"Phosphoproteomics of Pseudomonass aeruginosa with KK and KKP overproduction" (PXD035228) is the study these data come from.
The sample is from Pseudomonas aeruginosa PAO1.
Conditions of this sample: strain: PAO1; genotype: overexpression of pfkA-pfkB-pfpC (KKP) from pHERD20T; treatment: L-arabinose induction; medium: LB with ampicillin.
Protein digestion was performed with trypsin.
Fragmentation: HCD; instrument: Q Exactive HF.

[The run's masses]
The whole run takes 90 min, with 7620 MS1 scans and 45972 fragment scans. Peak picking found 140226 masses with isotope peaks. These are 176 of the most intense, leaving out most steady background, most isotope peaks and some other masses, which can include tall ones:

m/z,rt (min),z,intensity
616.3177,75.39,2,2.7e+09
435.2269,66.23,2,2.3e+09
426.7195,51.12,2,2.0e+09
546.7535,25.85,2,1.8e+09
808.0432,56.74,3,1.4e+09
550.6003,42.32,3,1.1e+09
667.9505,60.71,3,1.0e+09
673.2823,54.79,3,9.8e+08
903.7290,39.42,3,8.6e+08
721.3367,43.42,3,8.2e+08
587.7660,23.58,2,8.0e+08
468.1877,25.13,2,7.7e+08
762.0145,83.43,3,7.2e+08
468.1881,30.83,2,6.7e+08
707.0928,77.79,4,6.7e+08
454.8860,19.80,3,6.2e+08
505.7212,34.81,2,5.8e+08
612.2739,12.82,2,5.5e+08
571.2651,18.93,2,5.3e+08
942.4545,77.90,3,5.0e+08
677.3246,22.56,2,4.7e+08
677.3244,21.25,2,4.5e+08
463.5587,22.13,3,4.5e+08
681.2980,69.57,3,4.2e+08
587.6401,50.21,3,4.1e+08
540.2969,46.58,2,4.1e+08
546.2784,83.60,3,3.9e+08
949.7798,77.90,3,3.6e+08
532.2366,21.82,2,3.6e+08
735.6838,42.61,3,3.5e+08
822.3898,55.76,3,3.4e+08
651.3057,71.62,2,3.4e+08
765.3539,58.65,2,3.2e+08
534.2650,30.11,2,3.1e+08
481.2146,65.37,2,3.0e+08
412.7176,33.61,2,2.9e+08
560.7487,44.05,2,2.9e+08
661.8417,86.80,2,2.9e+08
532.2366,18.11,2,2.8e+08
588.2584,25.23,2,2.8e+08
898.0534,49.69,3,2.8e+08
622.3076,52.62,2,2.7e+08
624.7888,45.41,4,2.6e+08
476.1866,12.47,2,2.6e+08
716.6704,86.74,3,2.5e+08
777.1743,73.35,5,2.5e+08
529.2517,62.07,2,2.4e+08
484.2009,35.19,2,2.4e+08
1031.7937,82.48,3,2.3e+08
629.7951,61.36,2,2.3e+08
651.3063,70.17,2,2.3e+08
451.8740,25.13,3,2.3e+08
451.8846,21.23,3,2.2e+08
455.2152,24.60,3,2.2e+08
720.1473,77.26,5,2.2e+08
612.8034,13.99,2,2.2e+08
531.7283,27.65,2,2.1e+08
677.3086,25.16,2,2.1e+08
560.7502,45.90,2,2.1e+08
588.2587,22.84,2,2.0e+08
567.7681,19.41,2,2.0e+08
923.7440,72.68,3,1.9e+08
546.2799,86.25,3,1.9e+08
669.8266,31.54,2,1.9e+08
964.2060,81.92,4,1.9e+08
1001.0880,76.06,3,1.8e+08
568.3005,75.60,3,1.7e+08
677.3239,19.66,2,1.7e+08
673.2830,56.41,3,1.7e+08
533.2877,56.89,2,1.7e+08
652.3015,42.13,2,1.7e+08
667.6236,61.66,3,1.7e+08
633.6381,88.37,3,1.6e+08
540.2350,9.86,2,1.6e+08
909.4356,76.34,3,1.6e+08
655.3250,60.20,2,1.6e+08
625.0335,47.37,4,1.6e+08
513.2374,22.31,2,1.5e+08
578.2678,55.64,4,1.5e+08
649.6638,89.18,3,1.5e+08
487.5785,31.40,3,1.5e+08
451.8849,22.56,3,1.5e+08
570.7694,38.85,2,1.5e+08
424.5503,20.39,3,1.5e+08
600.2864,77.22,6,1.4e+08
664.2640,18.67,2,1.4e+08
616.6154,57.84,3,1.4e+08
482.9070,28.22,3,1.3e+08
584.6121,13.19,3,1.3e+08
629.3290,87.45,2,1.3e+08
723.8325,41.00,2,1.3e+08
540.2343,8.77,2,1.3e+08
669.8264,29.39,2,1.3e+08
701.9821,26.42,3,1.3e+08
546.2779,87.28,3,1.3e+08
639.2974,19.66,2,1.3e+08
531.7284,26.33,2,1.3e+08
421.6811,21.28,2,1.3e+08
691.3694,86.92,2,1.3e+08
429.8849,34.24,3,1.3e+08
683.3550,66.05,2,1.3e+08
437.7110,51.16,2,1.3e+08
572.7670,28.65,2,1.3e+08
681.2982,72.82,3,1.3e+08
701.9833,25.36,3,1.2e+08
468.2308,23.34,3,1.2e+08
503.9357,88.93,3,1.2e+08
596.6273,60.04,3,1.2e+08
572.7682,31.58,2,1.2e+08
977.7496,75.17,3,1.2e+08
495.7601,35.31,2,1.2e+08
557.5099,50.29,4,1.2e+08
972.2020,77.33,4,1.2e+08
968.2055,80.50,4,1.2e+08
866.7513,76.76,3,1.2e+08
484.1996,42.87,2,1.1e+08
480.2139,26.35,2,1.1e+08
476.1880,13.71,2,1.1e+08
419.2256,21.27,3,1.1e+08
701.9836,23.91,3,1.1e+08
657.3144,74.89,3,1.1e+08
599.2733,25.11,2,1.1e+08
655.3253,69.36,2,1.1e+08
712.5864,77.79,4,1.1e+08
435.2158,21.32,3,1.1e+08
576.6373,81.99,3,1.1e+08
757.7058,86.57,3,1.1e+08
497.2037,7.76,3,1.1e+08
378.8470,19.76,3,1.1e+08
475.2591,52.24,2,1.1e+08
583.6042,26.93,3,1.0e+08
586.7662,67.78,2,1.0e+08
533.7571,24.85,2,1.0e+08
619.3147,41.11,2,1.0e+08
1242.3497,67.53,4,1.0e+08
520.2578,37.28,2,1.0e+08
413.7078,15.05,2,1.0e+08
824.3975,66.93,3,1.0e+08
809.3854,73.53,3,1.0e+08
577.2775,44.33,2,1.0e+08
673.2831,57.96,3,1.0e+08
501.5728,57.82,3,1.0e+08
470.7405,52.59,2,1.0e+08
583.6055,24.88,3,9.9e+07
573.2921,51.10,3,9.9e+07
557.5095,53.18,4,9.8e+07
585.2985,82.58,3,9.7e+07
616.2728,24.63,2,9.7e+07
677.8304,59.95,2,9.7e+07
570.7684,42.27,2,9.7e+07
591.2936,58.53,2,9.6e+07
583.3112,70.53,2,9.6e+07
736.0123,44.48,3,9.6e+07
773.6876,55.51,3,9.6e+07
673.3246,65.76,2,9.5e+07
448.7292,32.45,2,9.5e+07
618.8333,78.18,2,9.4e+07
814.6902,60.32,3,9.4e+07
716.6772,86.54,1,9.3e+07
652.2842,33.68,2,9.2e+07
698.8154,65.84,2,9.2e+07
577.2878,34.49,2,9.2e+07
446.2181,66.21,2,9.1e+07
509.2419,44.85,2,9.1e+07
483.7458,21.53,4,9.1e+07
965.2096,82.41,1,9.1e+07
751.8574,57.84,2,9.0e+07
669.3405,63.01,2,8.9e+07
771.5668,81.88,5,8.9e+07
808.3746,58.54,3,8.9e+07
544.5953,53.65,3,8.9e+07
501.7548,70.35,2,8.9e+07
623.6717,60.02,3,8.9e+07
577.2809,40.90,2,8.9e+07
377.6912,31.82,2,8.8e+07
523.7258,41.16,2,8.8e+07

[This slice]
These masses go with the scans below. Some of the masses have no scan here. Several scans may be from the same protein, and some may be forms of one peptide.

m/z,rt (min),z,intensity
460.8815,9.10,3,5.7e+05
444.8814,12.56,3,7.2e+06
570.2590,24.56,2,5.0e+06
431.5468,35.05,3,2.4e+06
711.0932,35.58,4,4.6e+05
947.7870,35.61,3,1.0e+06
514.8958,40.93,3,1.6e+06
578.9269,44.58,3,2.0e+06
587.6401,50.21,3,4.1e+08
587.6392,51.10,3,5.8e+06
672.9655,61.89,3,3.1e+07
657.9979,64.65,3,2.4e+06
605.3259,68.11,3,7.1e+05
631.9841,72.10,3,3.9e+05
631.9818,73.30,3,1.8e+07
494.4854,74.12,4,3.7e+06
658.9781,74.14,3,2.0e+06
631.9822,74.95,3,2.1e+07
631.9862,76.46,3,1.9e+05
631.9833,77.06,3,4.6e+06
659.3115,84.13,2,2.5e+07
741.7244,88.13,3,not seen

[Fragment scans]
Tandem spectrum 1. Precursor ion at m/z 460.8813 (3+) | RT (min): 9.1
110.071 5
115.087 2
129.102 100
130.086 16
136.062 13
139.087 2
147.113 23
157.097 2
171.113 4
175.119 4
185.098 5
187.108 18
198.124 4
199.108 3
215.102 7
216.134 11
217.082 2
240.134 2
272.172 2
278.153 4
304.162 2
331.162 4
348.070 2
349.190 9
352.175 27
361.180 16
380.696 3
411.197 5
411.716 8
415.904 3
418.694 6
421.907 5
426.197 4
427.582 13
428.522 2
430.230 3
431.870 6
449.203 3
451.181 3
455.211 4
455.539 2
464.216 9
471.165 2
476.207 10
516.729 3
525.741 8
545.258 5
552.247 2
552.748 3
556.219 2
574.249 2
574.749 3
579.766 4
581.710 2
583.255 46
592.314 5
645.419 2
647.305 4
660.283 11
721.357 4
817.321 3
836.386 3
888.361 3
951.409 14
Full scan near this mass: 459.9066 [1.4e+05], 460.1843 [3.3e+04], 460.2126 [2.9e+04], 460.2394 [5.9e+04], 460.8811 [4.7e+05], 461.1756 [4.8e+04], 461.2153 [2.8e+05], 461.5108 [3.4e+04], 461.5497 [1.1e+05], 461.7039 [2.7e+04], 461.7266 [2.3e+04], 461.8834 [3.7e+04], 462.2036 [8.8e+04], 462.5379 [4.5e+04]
Sequences that fit:
1) SKDVDDEKDAMK | confident, 99%
Protein: Small ribosomal subunit protein bS1 (rpsA, Q9HZ71)
Assignments: y1-H2O (129.10), y1-NH3 (130.09), y1 (147.11), internal-DV-CO (187.11), b2-H2O (198.12), b2-NH3 (199.11), internal-DV (215.10), b2 (216.13), y2 (278.15), b3 (331.16), y3 (349.19), y6-H2O++ (352.18), y6++ (361.18), y7++ (418.69), b4 (430.23), y11+++ (431.87), prec-NH3+++ (455.21), y4 (464.22), y8++ (476.21), b9++ (516.73), y9++ (525.74), b5 (545.26), b10++ (552.25), b10++ isotope (552.75), y10-H2O++ (574.25), y10-H2O++ isotope (574.75), y10++ (583.26), y5 (592.31), y11++ (647.31), b6 (660.28), y6 (721.36), y7 (836.39), y8 (951.41)

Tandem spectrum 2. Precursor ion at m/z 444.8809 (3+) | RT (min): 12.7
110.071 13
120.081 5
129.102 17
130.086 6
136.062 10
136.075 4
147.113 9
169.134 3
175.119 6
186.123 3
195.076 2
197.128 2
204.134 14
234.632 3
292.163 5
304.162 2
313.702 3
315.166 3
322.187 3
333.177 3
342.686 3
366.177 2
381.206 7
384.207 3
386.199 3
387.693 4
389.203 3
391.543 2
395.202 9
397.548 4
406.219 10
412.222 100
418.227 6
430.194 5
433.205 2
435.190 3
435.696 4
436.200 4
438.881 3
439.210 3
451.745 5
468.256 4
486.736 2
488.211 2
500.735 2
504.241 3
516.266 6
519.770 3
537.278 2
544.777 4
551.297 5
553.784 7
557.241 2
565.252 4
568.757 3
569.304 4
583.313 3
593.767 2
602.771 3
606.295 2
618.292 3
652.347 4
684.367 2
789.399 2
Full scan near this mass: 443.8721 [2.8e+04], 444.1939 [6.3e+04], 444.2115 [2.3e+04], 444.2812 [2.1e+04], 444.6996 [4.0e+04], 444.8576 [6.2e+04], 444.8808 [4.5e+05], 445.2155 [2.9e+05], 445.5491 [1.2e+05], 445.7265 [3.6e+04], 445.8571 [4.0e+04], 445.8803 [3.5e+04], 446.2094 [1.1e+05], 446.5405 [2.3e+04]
Sequences that fit:
1) PVRDT[Phospho]THLEGK | probable, 95%
Protein: Small ribosomal subunit protein bS1 (rpsA, Q9HZ71)
Assignments: imm(H) (110.07), y1-H2O (129.10), y1-NH3 (130.09), y1 (147.11), a2 (169.13), y2-H2O (186.12), b2 (197.13), y2 (204.13), b4++ (234.63), y5++ (292.16), y3-H2O (315.17), y3 (333.18), y6++ (342.69), y7-H3PO4++ (384.21), b7-H3PO4++ (395.20), prec-H3PO4+++ (412.22), b7-H2O++ (435.19), prec-H2O+++ (438.88), prec-NH3+++ (439.21), b8-H3PO4++ (451.75), b4 (468.26), b8++ (500.74), b9-H3PO4++ (516.27), y9-H3PO4++ (519.77), b10-H3PO4++ (544.78), b5-H3PO4 (551.30), b9++ (565.25), y9++ (568.76), y10-H3PO4++ (569.30), y5 (583.31), b10++ (593.77), y10++ (618.29), y6 (684.37), b7-H3PO4 (789.40)

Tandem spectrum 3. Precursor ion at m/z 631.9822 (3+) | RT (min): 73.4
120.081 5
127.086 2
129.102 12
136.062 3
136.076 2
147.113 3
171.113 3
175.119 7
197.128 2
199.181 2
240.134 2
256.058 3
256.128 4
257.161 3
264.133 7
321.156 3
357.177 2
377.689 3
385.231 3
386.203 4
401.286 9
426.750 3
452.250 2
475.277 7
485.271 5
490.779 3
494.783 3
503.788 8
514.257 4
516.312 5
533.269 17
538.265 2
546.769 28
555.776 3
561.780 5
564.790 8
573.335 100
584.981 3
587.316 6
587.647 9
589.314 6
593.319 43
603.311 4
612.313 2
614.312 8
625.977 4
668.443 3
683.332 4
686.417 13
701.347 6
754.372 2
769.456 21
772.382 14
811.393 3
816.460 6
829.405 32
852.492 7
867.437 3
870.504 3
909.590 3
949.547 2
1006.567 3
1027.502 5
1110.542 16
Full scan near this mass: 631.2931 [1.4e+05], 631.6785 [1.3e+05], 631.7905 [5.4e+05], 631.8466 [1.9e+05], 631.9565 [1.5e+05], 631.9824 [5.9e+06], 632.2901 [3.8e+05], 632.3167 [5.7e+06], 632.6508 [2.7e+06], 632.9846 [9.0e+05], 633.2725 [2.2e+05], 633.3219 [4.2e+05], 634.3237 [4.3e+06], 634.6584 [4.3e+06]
Sequences that fit:
1) KQEVESAGPTT[Phospho]IGDLIR | confident, 99%
Protein: Small ribosomal subunit protein bS1 (rpsA, Q9HZ71)
Assignments: b2-H2O++ (120.08), internal-IG (171.11), y1 (175.12), b2-NH3 (240.13), internal-GPT (256.13), b2 (257.16), internal-QEV (357.18), b7-H2O++ (377.69), y7-H3PO4++ (385.23), b3 (386.20), y3 (401.29), b4 (485.27), b10++ (514.26), y4 (516.31), y9++ (533.27), b11-H3PO4++ (555.78), y10++ (561.78), y5 (573.34), b12-H3PO4++ (612.31), b5 (614.31), prec-H2O+++ (625.98), b6-H2O (683.33), y6 (686.42), b6 (701.35), b7-H2O (754.37), y7-H3PO4 (769.46), b7 (772.38), b8-H2O (811.39), b8 (829.41), y7 (867.44), y8-H3PO4 (870.50), b10 (1027.50), b11-H3PO4 (1110.54)

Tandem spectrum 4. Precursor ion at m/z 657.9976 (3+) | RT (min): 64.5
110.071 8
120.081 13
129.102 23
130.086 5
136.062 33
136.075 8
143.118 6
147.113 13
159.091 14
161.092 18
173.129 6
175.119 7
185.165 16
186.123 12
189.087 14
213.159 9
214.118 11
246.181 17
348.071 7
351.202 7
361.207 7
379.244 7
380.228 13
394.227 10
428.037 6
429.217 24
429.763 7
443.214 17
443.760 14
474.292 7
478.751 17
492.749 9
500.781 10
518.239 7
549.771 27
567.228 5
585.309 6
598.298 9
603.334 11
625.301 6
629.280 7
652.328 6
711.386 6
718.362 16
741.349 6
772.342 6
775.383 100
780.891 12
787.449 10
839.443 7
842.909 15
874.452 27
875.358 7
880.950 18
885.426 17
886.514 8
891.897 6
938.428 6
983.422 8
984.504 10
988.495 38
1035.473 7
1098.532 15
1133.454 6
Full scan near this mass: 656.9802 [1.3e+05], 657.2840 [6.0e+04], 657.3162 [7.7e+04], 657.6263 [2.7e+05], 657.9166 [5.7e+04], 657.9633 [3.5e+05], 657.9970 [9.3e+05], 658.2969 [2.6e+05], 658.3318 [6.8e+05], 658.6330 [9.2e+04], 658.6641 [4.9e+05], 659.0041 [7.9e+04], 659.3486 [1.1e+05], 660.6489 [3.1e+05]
Sequences that fit:
1) IKHPS[Phospho]EIVNVGDEIDVK | confident, 99%
Protein: Small ribosomal subunit protein bS1 (rpsA, Q9HZ71)
Assignments: imm(H) (110.07), y1-H2O (129.10), y1-NH3 (130.09), y1 (147.11), internal-IV-CO (185.17), internal-VN-CO (186.12), internal-IV (213.16), internal-VN (214.12), y2 (246.18), y3 (361.21), b3 (379.24), b7-H3PO4++ (394.23), y8-NH3++ (429.22), b7++ (443.21), b8-H3PO4++ (443.76), y4 (474.29), b8++ (492.75), b9-H3PO4++ (500.78), b9++ (549.77), y5 (603.33), prec-NH3+++ (652.33), y6 (718.36), b6 (772.34), y7 (775.38), b7-H3PO4 (787.45), y8 (874.45), b7 (885.43), b8-H3PO4 (886.51), y9 (988.50), b9 (1098.53)

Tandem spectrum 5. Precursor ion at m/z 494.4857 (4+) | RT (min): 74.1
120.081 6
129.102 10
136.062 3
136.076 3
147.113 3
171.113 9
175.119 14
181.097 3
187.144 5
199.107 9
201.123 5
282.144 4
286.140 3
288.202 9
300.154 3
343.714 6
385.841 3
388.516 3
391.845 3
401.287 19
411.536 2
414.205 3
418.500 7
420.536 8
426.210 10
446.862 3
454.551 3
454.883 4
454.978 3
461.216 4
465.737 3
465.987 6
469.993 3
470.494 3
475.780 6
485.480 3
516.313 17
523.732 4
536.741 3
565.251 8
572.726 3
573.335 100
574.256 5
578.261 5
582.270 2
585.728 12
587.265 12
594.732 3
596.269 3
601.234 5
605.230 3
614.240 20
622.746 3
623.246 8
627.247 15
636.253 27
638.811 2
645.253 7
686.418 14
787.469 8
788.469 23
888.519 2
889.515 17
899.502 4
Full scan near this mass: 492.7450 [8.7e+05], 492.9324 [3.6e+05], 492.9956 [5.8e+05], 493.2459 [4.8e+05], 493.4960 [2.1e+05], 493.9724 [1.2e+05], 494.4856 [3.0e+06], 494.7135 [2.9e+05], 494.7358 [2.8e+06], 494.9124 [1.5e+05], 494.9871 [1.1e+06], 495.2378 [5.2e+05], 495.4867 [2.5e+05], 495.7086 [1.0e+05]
Sequences that fit:
1) KQEVES[Phospho]AGPT[Phospho]TIGDLIR at M+1 | probable, 85%
Protein: Small ribosomal subunit protein bS1 (rpsA, Q9HZ71)
Assignments: b2-H2O++ (120.08), y1 (175.12), internal-IGD (286.14), y2 (288.20), y6++ (343.71), y3 (401.29), y4 (516.31), y5 (573.34), y6 (686.42), y7 (787.47), y7 isotope (788.47)

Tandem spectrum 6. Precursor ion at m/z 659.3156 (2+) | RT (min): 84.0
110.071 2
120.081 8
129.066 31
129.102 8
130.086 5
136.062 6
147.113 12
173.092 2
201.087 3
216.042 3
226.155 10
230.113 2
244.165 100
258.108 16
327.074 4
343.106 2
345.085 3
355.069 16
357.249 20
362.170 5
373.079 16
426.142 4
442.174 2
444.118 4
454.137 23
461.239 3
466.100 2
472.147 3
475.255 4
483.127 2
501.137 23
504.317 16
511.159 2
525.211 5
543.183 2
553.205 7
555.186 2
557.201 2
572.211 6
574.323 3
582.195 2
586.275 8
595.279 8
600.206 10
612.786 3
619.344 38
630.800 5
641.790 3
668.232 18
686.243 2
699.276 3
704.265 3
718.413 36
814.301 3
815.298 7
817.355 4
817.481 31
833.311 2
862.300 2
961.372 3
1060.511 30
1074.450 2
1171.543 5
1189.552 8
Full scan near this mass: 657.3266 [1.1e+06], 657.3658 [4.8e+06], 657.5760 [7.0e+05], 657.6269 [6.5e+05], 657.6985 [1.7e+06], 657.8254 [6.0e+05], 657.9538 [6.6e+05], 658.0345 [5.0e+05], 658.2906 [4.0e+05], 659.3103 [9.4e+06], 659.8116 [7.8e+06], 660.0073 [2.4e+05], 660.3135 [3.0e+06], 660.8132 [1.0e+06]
Sequences that fit:
1) GAEY[Phospho]VVDFLPK | confident, 99%
Protein: Nitrogen regulatory protein P-II 2 (glnK, Q9HTR6)
Assignments: imm(F) (120.08), b2 (129.07), y1-H2O (129.10), y1-NH3 (130.09), y1 (147.11), internal-AE-CO (173.09), internal-AE (201.09), imm(Y(ph)) (216.04), y2-H2O (226.16), a3 (230.11), y2 (244.17), b3 (258.11), internal-Y[Phospho]V (343.11), internal-EY[Phospho]-CO (345.09), internal-EY[Phospho]-H2O (355.07), y3 (357.25), internal-VDF (362.17), internal-EY[Phospho] (373.08), internal-Y[Phospho]VV (442.17), internal-AEY[Phospho] (444.12), internal-EY[Phospho]V-H2O (454.14), internal-VVDF (461.24), internal-EY[Phospho]V (472.15), internal-VDFL (475.26), b4-H2O (483.13), b4 (501.14), y4 (504.32), internal-AEY[Phospho]V (543.18), internal-Y[Phospho]VVD (557.20), a5 (572.21), b5-H2O (582.20), y9-H2O++ (586.28), y9++ (595.28), b5 (600.21), y5 (619.34), y10++ (630.80), b6 (699.28), y6 (718.41), b7 (814.30), y7 (817.48), b8 (961.37), y8 (1060.51), b9 (1074.45), y9-H2O (1171.54), y9 (1189.55)

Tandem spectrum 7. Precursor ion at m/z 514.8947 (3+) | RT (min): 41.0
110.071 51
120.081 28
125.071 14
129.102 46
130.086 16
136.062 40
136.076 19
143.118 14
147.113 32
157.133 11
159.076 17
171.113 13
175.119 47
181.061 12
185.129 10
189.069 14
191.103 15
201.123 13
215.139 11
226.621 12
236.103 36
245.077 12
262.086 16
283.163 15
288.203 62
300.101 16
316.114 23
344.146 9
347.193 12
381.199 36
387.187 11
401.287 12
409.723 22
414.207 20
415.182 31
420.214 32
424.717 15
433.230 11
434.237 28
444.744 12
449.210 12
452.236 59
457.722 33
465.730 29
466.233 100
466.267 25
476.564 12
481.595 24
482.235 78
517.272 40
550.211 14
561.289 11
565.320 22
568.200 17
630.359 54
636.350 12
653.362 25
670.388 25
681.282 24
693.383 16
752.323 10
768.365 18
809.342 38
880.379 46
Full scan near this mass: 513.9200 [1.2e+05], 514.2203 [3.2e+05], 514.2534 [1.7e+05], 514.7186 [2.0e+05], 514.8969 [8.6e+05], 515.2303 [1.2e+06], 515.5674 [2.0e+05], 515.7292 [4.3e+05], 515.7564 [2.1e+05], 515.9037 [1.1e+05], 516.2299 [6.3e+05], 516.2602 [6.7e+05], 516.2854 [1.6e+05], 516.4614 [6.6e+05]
Sequences that fit:
1) DAHDELAGALAHS[Phospho]R | confident, 99%
Protein: Chromosome partitioning protein ParA (PA4686, Q9HVA9)
Assignments: imm(H) (110.07), a2 (159.08), y1 (175.12), y3-H3PO4++ (191.10), y4-H3PO4++ (226.62), y5-H3PO4++ (283.16), y7-H3PO4++ (347.19), y3-H3PO4 (381.20), y4-H3PO4 (452.24), prec-H3PO4+++ (482.24), y4 (550.21), y11-H3PO4++ (561.29), y5-H3PO4 (565.32), b5 (568.20), b6 (681.28), y7-H3PO4 (693.38), b7 (752.32), b8 (809.34), b9 (880.38)

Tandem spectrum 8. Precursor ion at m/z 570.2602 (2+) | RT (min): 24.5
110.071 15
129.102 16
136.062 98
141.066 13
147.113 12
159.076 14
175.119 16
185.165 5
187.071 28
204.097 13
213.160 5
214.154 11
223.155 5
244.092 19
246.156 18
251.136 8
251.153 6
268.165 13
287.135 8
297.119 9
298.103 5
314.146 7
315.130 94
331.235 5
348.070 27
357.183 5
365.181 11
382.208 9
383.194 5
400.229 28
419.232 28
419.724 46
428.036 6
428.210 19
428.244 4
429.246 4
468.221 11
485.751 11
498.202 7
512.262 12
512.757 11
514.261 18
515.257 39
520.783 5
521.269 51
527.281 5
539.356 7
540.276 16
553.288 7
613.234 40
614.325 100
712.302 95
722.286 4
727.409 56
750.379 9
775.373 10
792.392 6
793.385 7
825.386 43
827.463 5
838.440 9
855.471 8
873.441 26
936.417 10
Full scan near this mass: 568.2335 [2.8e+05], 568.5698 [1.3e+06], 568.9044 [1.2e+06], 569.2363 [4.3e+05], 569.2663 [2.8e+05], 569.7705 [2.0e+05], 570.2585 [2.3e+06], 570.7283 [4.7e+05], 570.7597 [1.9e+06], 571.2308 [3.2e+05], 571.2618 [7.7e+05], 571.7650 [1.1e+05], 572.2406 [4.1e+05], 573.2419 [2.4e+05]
Sequences that fit: no confident match

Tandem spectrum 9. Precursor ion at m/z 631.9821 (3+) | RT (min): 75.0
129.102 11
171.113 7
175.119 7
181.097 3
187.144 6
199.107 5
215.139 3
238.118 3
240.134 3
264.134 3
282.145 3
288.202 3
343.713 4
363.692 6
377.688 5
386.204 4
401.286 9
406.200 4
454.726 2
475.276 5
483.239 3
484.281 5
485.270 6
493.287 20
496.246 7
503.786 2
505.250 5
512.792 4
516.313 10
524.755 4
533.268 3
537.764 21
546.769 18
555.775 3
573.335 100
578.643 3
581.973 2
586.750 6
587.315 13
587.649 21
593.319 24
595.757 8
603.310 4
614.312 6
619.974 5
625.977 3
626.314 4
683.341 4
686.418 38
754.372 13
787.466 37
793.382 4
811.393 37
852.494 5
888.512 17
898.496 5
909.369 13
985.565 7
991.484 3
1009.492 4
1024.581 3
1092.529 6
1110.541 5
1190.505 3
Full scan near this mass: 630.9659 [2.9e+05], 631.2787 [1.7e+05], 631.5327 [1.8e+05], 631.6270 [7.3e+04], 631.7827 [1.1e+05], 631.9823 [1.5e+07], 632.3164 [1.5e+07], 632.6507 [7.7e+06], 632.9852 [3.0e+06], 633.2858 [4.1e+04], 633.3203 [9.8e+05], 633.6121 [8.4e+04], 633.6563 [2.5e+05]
Same precursor as scan 3, but 2 min later. A modification may sit on another residue here, which would move the fragments between the two sites. The peaks in common include scan 3's b3, b4, b5, y1, y3, y4, y5 and y6.
Sequences that fit:
1) KQEVES[Phospho]AGPTTIGDLIR | confident, 99%
Protein: Small ribosomal subunit protein bS1 (rpsA, Q9HZ71)
Assignments: internal-IG (171.11), y1 (175.12), internal-PT-H2O (181.10), internal-TI-CO (187.14), internal-PT (199.11), internal-TI (215.14), b2-NH3 (240.13), y2 (288.20), y6++ (343.71), b7-H3PO4++ (377.69), b3 (386.20), y3 (401.29), b8-H3PO4++ (406.20), b9-H3PO4++ (454.73), y9-H2O++ (484.28), b4 (485.27), y9++ (493.29), b10-H3PO4++ (505.25), y10-H2O++ (512.79), y4 (516.31), b11-H3PO4++ (555.78), y5 (573.34), b11-H2O++ (595.76), b5 (614.31), prec-H2O+++ (625.98), prec-H2O+++ isotope (626.31), b6-H3PO4 (683.34), y6 (686.42), b7-H3PO4 (754.37), y7 (787.47), b8-H3PO4 (811.39), y8 (888.51), b8 (909.37), y9 (985.57), b10-H3PO4 (1009.49), y10-H2O (1024.58), b11-H3PO4 (1110.54), b11-H2O (1190.51)

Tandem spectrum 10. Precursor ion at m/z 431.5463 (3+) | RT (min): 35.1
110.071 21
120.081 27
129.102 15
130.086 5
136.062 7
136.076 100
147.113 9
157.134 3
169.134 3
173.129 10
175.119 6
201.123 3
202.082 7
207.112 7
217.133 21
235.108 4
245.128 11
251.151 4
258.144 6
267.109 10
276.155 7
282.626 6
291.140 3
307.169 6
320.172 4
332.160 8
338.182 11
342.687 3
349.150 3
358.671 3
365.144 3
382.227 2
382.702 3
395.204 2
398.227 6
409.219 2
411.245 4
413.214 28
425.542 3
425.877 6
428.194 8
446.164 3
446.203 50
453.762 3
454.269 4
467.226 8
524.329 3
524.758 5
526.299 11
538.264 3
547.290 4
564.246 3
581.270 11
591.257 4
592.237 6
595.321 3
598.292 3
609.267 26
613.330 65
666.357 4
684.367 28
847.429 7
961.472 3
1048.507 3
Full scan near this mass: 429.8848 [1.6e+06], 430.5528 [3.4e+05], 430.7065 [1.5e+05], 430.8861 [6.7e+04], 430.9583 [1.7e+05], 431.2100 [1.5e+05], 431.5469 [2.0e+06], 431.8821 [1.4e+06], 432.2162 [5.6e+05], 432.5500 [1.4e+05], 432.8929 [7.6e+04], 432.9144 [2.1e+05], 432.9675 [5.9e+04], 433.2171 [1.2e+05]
Sequences that fit:
1) PFSNYASLHEK | confident, 99%
Protein: Small ribosomal subunit protein bS1 (rpsA, Q9HZ71)
Assignments: imm(H) (110.07), imm(F) (120.08), y1-H2O (129.10), y1-NH3 (130.09), imm(Y) (136.08), y1 (147.11), internal-SL-CO (173.13), internal-SL (201.12), internal-SN (202.08), y3++ (207.11), a2 (217.13), internal-FS (235.11), b2 (245.13), internal-LH (251.15), y2-H2O (258.14), internal-HE (267.11), y2 (276.16), y5++ (307.17), internal-SLH-H2O (320.17), b3 (332.16), internal-SLH (338.18), y6++ (342.69), internal-FSN (349.15), internal-SNY (365.14), y3-H2O (395.20), internal-ASLH (409.22), y3 (413.21), prec-H2O+++ (425.54), b4-H2O (428.19), b4 (446.20), internal-SLHE (467.23), y9++ (524.76), y4 (526.30), a5 (581.27), b5-H2O (591.26), b5-NH3 (592.24), y5-H2O (595.32), y10++ (598.29), b5 (609.27), y5 (613.33), y6-H2O (666.36), y6 (684.37), y7 (847.43), y8 (961.47), y9 (1048.51)

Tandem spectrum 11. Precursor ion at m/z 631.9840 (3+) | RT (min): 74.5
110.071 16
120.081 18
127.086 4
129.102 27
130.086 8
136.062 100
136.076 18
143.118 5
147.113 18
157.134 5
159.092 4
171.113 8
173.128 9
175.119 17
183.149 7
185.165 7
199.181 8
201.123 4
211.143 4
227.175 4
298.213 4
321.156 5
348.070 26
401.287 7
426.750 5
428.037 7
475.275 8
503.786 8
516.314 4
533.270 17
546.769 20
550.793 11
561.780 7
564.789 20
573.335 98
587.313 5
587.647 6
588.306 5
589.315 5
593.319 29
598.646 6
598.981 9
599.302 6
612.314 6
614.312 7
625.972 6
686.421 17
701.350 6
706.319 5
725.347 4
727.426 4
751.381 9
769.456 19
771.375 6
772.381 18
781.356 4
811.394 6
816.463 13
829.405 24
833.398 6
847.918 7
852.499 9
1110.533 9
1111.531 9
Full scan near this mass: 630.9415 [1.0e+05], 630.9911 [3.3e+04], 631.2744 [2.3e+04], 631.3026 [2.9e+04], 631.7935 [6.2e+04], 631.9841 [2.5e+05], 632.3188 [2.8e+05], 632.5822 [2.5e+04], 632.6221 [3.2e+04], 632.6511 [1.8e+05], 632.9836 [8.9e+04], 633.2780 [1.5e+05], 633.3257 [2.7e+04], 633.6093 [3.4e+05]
Same precursor as scan 3. The peaks in common include scan 3's b8, y1, y3, y4, y5, y6, y9++ and y10++.
Sequences that fit:
1) KQEVESAGPTT[Phospho]IGDLIR | probable, 85%
2) KQEVESAGPT[Phospho]TIGDLIR | unlikely, 10%
These differ only in where the modification sits.
Protein: Small ribosomal subunit protein bS1 (rpsA, Q9HZ71)
Assignments for the first candidate: b2-H2O++ (120.08), y1 (175.12), y3 (401.29), y4 (516.31), y9++ (533.27), y10++ (561.78), y5 (573.34), b12-H3PO4++ (612.31), b5 (614.31), prec-H2O+++ (625.97), y6 (686.42), b6 (701.35), y7-H3PO4 (769.46), b7 (772.38), b8-H2O (811.39), b8 (829.41), b11-H3PO4 (1110.53), b11-H3PO4 isotope (1111.53)

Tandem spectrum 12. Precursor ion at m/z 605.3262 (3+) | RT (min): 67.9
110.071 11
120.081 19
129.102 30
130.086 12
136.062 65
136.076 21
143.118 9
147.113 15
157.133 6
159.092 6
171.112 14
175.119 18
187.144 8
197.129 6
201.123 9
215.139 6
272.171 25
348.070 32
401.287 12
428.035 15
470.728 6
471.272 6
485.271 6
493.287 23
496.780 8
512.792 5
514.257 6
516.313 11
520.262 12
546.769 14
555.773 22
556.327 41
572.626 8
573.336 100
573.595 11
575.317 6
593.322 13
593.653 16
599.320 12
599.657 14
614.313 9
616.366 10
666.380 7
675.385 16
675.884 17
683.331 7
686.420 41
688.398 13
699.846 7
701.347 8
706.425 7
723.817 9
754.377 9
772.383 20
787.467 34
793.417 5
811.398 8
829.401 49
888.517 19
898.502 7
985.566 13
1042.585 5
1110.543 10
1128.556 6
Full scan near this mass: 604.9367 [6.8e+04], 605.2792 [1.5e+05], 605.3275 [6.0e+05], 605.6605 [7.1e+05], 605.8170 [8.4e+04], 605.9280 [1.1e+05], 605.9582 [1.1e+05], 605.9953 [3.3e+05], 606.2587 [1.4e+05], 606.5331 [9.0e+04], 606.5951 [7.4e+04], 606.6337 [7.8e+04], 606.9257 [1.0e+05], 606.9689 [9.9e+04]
Relative to scan 9, this peptide measures about 79.97 Da lighter. Recurring here: that scan's y3, y4, y5, y6, y7, y8, y9 and y9++. Shifted by that mass: that scan's b8 to 829.40.
Sequences that fit:
1) KQEVESAGPTTIGDLIR | confident, 99%
Protein: Small ribosomal subunit protein bS1 (rpsA, Q9HZ71)
Assignments: b2-H2O++ (120.08), internal-IG-CO (143.12), internal-IG (171.11), y1 (175.12), internal-TI-CO (187.14), internal-TI-H2O (197.13), internal-TI (215.14), y3 (401.29), b4 (485.27), y9++ (493.29), y10-H2O++ (512.79), b10++ (514.26), y4 (516.31), b11-H2O++ (555.77), y5 (573.34), prec-H2O+++ (599.32), prec-NH3+++ (599.66), b5 (614.31), b6-H2O (683.33), y6 (686.42), b6 (701.35), b7-H2O (754.38), b7 (772.38), y7 (787.47), b8-H2O (811.40), b8 (829.40), y8 (888.52), y9 (985.57), y10 (1042.59), b11-H2O (1110.54), b11 (1128.56)

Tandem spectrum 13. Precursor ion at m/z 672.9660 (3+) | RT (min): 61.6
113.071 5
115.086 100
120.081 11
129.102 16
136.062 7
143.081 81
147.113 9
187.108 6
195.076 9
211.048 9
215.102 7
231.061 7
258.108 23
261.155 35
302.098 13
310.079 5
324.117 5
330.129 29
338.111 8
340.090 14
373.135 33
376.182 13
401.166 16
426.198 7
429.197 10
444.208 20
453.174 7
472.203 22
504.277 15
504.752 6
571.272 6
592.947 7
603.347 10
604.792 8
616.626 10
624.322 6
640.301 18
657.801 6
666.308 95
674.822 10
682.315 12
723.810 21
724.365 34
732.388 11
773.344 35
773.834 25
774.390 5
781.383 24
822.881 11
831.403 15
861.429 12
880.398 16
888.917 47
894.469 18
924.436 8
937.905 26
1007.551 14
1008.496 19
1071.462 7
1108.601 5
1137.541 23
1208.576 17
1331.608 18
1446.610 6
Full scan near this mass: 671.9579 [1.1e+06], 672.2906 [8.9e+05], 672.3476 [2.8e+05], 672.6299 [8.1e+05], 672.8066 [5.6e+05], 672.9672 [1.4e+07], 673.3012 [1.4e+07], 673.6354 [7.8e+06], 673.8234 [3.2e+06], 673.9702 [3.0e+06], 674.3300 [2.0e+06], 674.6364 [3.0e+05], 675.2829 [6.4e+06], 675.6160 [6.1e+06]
Sequences that fit:
1) DAAASGETRAASEPEEAGEPA at M+1 | possible, 60%
Protein: Chromosome partitioning protein ParA (PA4686, Q9HVA9), if the peptide is right
Assignments: y2 (187.11), b3 (258.11), y5-H2O (426.20), y5 (444.21), b14++ (657.80), b12-NH3 (1071.46)

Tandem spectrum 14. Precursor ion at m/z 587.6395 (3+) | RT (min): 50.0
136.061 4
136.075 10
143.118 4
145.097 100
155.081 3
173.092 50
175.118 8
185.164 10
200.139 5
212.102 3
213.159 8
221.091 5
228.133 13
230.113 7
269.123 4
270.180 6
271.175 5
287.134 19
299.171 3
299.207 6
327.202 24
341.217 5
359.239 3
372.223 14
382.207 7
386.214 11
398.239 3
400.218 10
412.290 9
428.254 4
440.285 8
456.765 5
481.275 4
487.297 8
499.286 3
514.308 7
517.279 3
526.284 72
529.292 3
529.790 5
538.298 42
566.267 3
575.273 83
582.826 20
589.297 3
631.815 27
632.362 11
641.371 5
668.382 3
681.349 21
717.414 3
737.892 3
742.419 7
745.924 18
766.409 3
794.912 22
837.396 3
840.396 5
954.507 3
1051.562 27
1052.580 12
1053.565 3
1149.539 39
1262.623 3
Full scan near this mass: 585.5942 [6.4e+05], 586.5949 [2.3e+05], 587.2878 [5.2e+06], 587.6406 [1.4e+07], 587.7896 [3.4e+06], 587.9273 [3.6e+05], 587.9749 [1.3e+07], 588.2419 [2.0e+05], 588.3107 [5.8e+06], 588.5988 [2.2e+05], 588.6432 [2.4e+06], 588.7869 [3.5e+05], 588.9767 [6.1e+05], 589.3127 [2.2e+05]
Sequences that fit: no peptide assigned

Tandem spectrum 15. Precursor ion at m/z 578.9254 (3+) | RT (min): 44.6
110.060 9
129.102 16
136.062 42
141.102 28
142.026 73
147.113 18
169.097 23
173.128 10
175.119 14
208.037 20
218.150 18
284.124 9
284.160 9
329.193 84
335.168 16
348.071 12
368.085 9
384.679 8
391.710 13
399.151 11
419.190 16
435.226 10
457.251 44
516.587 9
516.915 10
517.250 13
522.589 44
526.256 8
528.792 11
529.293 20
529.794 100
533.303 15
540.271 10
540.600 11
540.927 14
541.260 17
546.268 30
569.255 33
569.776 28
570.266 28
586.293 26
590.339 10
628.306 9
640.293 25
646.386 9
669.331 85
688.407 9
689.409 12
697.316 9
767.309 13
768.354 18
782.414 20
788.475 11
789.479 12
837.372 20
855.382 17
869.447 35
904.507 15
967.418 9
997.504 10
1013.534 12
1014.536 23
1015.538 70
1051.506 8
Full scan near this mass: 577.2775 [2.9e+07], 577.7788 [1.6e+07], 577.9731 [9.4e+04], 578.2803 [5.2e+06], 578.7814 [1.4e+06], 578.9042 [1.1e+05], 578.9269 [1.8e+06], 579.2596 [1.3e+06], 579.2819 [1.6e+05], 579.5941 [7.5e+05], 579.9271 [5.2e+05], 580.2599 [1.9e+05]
Sequences that fit:
1) APADDVAQSLT[Phospho]EQPGR | confident, 99%
Protein: Signal recognition particle receptor FtsY (ftsY, Q9I6C1)
Assignments: a2 (141.10), b2 (169.10), y1 (175.12), internal-PAD (284.12), y3 (329.19), y6-H3PO4++ (335.17), y7-H3PO4++ (391.71), internal-PADD (399.15), y8-H3PO4++ (435.23), y4 (457.25), a6 (541.26), prec-H3PO4+++ (546.27), b6 (569.26), y5 (586.29), b7 (640.29), y6-H3PO4 (669.33), y6 (767.31), b8 (768.35), y7-H3PO4 (782.41), b9-H2O (837.37), b9 (855.38), y8-H3PO4 (869.45), y8 (967.42), y9-H3PO4 (997.50), b11-H3PO4 (1051.51)

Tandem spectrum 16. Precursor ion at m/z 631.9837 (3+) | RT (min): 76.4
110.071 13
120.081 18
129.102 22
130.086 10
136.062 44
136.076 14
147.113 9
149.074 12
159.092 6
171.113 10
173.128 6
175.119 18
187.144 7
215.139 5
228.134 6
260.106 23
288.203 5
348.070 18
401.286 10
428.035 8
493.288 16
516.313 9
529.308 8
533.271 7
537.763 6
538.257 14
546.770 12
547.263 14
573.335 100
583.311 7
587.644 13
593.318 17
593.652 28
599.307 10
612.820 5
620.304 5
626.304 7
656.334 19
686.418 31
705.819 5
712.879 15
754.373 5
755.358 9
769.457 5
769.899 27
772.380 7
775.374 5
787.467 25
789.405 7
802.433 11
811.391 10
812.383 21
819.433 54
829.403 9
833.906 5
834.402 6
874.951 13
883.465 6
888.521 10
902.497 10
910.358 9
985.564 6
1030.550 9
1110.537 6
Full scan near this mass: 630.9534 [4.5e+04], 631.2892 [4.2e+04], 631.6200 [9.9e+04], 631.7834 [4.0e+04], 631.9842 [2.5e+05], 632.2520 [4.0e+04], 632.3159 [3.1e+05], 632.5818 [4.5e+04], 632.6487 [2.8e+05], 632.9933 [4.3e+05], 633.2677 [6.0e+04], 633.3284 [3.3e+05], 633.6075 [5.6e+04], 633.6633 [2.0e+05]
Same precursor as scan 11, but 2 min later. A modification may sit on another residue here, which would move the fragments between the two sites. Shared peaks include scan 11's b7, b8, y1, y3, y4, y5, y6 and y9++.
Sequences that fit:
1) KQEVESAGPT[Phospho]TIGDLIR | likely, 65%
2) KQEVES[Phospho]AGPTTIGDLIR | unlikely, 25%
3) KQEVESAGPTT[Phospho]IGDLIR | unlikely, 5%
These differ only in where the modification sits.
Protein: Small ribosomal subunit protein bS1 (rpsA, Q9HZ71)
Assignments for the first candidate: b2-H2O++ (120.08), y1 (175.12), y2 (288.20), y3 (401.29), y4 (516.31), y9++ (533.27), y5 (573.34), prec-NH3+++ (626.30), y6 (686.42), b7-H2O (754.37), b7-NH3 (755.36), y7-H2O (769.46), b7 (772.38), y7 (787.47), b8-H2O (811.39), b8-NH3 (812.38), b8 (829.40), b11-H3PO4 (1110.54)

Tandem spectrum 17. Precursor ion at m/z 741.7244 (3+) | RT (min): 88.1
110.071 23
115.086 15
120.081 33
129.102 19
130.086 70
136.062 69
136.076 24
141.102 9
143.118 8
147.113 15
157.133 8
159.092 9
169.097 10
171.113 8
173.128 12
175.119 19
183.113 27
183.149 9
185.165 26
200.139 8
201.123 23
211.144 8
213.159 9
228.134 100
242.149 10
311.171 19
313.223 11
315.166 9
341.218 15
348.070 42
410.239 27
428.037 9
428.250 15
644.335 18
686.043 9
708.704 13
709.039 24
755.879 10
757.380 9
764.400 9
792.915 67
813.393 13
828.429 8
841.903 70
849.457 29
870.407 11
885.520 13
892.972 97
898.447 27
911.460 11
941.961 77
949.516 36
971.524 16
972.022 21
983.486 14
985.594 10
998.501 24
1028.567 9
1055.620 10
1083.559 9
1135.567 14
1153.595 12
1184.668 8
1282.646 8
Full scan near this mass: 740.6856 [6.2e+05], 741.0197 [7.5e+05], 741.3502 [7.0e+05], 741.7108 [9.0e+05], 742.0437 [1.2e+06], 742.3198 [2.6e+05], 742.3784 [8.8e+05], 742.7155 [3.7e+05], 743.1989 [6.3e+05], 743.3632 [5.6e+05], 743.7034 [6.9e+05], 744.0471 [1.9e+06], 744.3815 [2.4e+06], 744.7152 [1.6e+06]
Sequences that fit:
1) GAVISLGDDIEGILKAS[Phospho]EISR | possible, 60%
2) GAVISLGDDIEGILKASEIS[Phospho]R | unlikely, 25%
These differ only in where the modification sits.
Protein: Small ribosomal subunit protein bS1 (rpsA, Q9HZ71)
Assignments for the first candidate: internal-AV-CO (143.12), internal-AV (171.11), internal-IS-CO (173.13), y1 (175.12), internal-IS-H2O (183.11), internal-VI-CO (185.17), a3 (200.14), internal-IS (201.12), internal-VI (213.16), b3 (228.13), a4 (313.22), b4 (341.22), b5-H2O (410.24), b5 (428.25), y6-H3PO4 (644.34), y13++ (755.88), y14-H3PO4++ (764.40), y15-H3PO4++ (792.92), y14++ (813.39), y15++ (841.90), y16-H3PO4++ (849.46), y7 (870.41), y8-H3PO4 (885.52), y17-H3PO4++ (892.97), y16++ (898.45), y17++ (941.96), y18-H3PO4++ (949.52), y8 (983.49), y18++ (998.50), y10-H3PO4 (1055.62), y20++ (1083.56), y10 (1153.60), y11-H3PO4 (1184.67), y11 (1282.65)

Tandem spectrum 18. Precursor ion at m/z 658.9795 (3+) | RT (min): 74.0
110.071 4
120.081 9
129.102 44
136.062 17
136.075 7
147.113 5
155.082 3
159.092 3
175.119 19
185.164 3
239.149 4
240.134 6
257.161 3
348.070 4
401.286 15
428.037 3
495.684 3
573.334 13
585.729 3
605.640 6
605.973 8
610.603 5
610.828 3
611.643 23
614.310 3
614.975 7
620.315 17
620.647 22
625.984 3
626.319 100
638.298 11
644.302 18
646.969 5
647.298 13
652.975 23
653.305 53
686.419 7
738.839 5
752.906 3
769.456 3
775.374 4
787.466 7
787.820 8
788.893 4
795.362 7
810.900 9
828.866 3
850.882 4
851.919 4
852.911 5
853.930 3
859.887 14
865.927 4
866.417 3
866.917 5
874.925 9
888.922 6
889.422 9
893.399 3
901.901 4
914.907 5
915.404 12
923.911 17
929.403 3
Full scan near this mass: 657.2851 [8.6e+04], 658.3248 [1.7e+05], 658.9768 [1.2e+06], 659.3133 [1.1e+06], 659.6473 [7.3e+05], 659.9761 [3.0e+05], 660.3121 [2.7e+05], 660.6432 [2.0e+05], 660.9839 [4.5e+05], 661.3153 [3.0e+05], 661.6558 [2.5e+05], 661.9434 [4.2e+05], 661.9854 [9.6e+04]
Sequences that fit:
1) KQEVES[Phospho]AGPT[Phospho]TIGDLIR at M+1 | likely, 70%
2) KQEVES[Phospho]AGPTT[Phospho]IGDLIR at M+1 | unlikely, 15%
3) KQEVESAGPT[Phospho]T[Phospho]IGDLIR at M+1 | unlikely, 5%
These differ only in where the modification sits.
Protein: Small ribosomal subunit protein bS1 (rpsA, Q9HZ71)
Assignments for the first candidate: b2-H2O++ (120.08), y1 (175.12), b2-H2O (239.15), b2-NH3 (240.13), b2 (257.16), y3 (401.29), y5 (573.33), b5 (614.31), prec-H3PO4+++ (625.98), prec-H3PO4+++ isotope (626.32), y6 (686.42), y7-H2O (769.46), y7 (787.47)

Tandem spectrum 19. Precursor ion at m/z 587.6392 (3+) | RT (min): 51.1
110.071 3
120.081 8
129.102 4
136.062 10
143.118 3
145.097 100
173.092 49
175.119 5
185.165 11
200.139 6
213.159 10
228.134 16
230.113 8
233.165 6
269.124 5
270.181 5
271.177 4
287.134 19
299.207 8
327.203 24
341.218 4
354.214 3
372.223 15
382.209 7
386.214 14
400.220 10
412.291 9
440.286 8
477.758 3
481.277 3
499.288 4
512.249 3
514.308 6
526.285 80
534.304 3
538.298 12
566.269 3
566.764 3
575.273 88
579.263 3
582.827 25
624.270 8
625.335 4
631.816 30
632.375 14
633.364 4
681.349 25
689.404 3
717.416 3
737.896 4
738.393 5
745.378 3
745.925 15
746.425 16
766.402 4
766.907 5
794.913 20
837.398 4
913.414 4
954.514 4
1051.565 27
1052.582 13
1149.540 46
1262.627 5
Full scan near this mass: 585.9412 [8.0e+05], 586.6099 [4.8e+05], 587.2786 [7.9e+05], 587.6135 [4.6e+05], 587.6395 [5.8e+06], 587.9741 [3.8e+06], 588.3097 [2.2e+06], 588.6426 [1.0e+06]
Sequences that fit:
1) GIDVLIADTAGRLHT[Phospho]K at M+1 | possible, 40%
2) GIDVLIADT[Phospho]AGRLHTK at M+1 | unlikely, 5%
These differ only in where the modification sits.
Protein: Signal recognition particle receptor FtsY (ftsY, Q9I6C1), if the peptide is right
Assignments for the first candidate: imm(H) (110.07), y1-H2O (129.10), a2 (143.12), internal-TAG (230.11), internal-TAGR (386.21), y10-H3PO4++ (526.29), y10-H2O++ (566.27), y10-NH3++ (566.76), y10++ (575.27), b12-H2O++ (582.83), y11++ (631.82), y13++ (737.90), y13++ isotope (738.39), y10-H3PO4 (1051.57), y10 (1149.54), y11 (1262.63)

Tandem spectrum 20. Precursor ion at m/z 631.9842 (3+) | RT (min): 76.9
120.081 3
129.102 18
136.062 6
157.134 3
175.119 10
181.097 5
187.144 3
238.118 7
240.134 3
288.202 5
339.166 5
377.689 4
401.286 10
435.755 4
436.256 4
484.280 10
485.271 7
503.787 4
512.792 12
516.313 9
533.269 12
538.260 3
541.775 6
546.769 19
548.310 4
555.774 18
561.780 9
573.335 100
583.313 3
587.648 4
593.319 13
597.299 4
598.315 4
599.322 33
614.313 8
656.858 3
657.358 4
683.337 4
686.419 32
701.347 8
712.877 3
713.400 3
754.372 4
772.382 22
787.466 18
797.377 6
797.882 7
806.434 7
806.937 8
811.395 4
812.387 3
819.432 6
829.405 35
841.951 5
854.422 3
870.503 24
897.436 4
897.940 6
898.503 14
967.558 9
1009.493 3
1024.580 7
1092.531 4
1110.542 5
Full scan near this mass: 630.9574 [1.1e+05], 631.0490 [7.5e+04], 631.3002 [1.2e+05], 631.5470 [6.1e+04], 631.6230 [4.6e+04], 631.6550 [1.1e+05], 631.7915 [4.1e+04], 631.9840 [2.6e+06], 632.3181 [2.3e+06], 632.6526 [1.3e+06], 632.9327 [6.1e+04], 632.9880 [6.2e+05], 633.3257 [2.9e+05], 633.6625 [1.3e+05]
The same precursor as scan 11, but 2 min later. A modification may sit on another residue here, which would move the fragments between the two sites. Recurring here: scan 11's b8, y1, y3, y4, y5, y6, y9++ and y10++.
Sequences that fit:
1) KQEVESAGPT[Phospho]TIGDLIR | confident, 98%
Protein: Small ribosomal subunit protein bS1 (rpsA, Q9HZ71)
Assignments: b2-H2O++ (120.08), y1 (175.12), b2-NH3 (240.13), y2 (288.20), b7-H2O++ (377.69), y3 (401.29), y8-H3PO4++ (435.76), y8-H3PO4++ isotope (436.26), y9-H3PO4++ (484.28), b4 (485.27), y10-H3PO4++ (512.79), y4 (516.31), y9++ (533.27), y11-H3PO4++ (548.31), b11-H3PO4++ (555.77), y10++ (561.78), y5 (573.34), y11++ (597.30), prec-H3PO4+++ (599.32), b5 (614.31), b6-H2O (683.34), y6 (686.42), b6 (701.35), b7-H2O (754.37), b7 (772.38), y7 (787.47), b8-H2O (811.40), b8 (829.41), y8-H3PO4 (870.50), y9-H3PO4 (967.56), b10-H3PO4 (1009.49), y10-H3PO4 (1024.58), b11-H3PO4 (1110.54)

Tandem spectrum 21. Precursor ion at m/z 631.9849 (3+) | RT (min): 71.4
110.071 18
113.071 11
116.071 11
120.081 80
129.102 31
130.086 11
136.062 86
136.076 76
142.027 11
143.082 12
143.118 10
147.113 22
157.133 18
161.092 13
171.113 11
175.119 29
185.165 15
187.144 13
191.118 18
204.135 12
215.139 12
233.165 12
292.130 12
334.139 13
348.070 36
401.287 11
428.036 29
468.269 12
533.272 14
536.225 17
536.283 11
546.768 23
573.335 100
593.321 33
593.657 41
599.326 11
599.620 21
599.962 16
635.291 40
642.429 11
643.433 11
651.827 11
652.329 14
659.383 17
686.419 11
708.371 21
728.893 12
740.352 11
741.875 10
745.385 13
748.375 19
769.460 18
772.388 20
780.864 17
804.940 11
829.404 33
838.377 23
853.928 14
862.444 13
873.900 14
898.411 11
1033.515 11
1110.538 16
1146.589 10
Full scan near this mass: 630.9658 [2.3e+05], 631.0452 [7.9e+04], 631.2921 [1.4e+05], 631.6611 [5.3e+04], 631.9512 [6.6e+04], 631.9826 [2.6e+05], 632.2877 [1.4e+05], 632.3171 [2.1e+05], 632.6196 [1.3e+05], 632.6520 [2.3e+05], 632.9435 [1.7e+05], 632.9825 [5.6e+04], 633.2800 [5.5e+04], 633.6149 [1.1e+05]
Same precursor as scan 20, but 5 min earlier. A modification may sit on another residue here, which would move the fragments between the two sites. Shared peaks include scan 20's b7, b8, y1, y3, y5, y6 and y9++.
Sequences that fit:
1) KQEVESAGPTT[Phospho]IGDLIR | likely, 80%
2) KQEVESAGPT[Phospho]TIGDLIR | unlikely, 10%
These differ only in where the modification sits.
Protein: Small ribosomal subunit protein bS1 (rpsA, Q9HZ71)
Assignments for the first candidate: b2-H2O++ (120.08), y1 (175.12), y3 (401.29), y9++ (533.27), y5 (573.34), prec-H3PO4+++ (599.33), y6 (686.42), y7-H3PO4 (769.46), b7 (772.39), b8 (829.40), b11-H3PO4 (1110.54)

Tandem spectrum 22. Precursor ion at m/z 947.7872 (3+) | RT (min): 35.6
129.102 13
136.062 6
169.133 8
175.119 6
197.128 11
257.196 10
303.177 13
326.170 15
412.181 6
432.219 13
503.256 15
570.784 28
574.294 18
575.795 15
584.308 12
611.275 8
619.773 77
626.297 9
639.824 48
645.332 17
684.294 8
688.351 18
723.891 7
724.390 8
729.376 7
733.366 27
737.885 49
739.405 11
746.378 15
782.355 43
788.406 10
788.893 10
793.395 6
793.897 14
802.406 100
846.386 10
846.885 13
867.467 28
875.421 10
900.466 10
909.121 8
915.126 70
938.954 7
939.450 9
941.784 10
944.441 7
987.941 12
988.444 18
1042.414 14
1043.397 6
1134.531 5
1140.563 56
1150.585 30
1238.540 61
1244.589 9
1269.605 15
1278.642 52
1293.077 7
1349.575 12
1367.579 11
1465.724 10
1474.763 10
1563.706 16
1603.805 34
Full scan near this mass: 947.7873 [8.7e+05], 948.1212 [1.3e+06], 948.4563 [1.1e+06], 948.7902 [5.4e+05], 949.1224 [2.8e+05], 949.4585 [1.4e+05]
Sequences that fit:
1) KKPQAGEQPADQPVEPVS[Phospho]ETAAAEQR | confident, 99%
Protein: Signal recognition particle receptor FtsY (ftsY, Q9I6C1)
Assignments: b2++ (129.10), internal-PV-CO (169.13), y1 (175.12), internal-PV (197.13), b2 (257.20), y2 (303.18), internal-PVE (326.17), internal-GEQP (412.18), y3 (432.22), y4 (503.26), y11-H3PO4++ (570.78), y5 (574.29), b11++ (575.80), internal-PQAGEQ (611.28), y11++ (619.77), b12++ (639.82), y6 (645.33), y12++ (684.29), b13++ (688.35), b14-NH3++ (729.38), y14-H3PO4++ (733.37), b14++ (737.89), b7 (739.41), y7 (746.38), y14++ (782.36), b15-H2O++ (793.40), b15-NH3++ (793.90), b15++ (802.41), y15++ (846.39), y15++ isotope (846.89), b8 (867.47), y8 (875.42), b17++ (900.47), prec-H3PO4+++ (915.13), y18-H3PO4++ (938.95), y18-H3PO4++ isotope (939.45), prec-H2O+++ (941.78), y9-H3PO4 (944.44), y18++ (987.94), y18++ isotope (988.44), y9 (1042.41), b21++ (1134.53), y11-H3PO4 (1140.56), b11 (1150.59), y11 (1238.54), y12-H3PO4 (1269.61), b12 (1278.64), y24++ (1293.08), y12-H2O (1349.58), y12 (1367.58), y14-H3PO4 (1465.72), b14 (1474.76), y14 (1563.71), b15 (1603.81)

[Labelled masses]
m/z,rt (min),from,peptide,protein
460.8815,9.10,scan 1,SKDVDDEKDAMK,rpsA
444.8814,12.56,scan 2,PVRDT[Phospho]THLEGK,rpsA
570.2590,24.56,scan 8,unlabelled,-
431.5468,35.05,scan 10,PFSNYASLHEK,rpsA
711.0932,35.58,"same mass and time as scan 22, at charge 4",KKPQAGEQPADQPVEPVS[Phospho]ETAAAEQR,ftsY
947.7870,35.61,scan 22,KKPQAGEQPADQPVEPVS[Phospho]ETAAAEQR,ftsY
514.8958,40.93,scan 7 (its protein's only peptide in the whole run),DAHDELAGALAHS[Phospho]R,Chromosome partitioning protein ParA (Q9HVA9) (rests on one peptide)
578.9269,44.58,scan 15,APADDVAQSLT[Phospho]EQPGR,ftsY
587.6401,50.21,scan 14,unlabelled,-
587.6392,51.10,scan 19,GIDVLIADTAGRLHT[Phospho]K at M+1 (only a guess),"ftsY, if the peptide is right"
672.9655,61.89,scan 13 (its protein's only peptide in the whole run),DAAASGETRAASEPEEAGEPA at M+1 (uncertain),"Chromosome partitioning protein ParA (Q9HVA9), if the peptide is right (rests on one peptide)"
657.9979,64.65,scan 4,IKHPS[Phospho]EIVNVGDEIDVK,rpsA
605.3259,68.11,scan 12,KQEVESAGPTTIGDLIR,rpsA
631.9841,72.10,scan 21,KQEVESAGPTT[Phospho]IGDLIR (site uncertain),rpsA
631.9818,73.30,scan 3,KQEVESAGPTT[Phospho]IGDLIR,rpsA
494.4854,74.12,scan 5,KQEVES[Phospho]AGPT[Phospho]TIGDLIR at M+1,rpsA
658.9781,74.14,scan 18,KQEVES[Phospho]AGPT[Phospho]TIGDLIR at M+1 (site uncertain),rpsA
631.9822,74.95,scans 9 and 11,KQEVES[Phospho]AGPTTIGDLIR,rpsA
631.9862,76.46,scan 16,KQEVESAGPT[Phospho]TIGDLIR (site uncertain),rpsA
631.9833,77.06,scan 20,KQEVESAGPT[Phospho]TIGDLIR,rpsA
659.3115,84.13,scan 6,GAEY[Phospho]VVDFLPK,glnK
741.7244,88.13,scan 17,GAVISLGDDIEGILKAS[Phospho]EISR (site uncertain),rpsA

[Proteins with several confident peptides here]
- Scans 1, 2, 3, 4, 5, 9, 10, 11, 12, 16, 17, 18, 20 and 21: 6 peptides of Small ribosomal subunit protein bS1 (rpsA, Q9HZ71). These scans cover residues 140-150, 228-244, 440-450, 465-485, 521-532 and 536-552 of its 559 residues.
- Scans 15 and 22: 2 peptides of Signal recognition particle receptor FtsY (ftsY, Q9I6C1). These scans cover residues 25-66 of its 455 residues. Scan 19 may belong here too.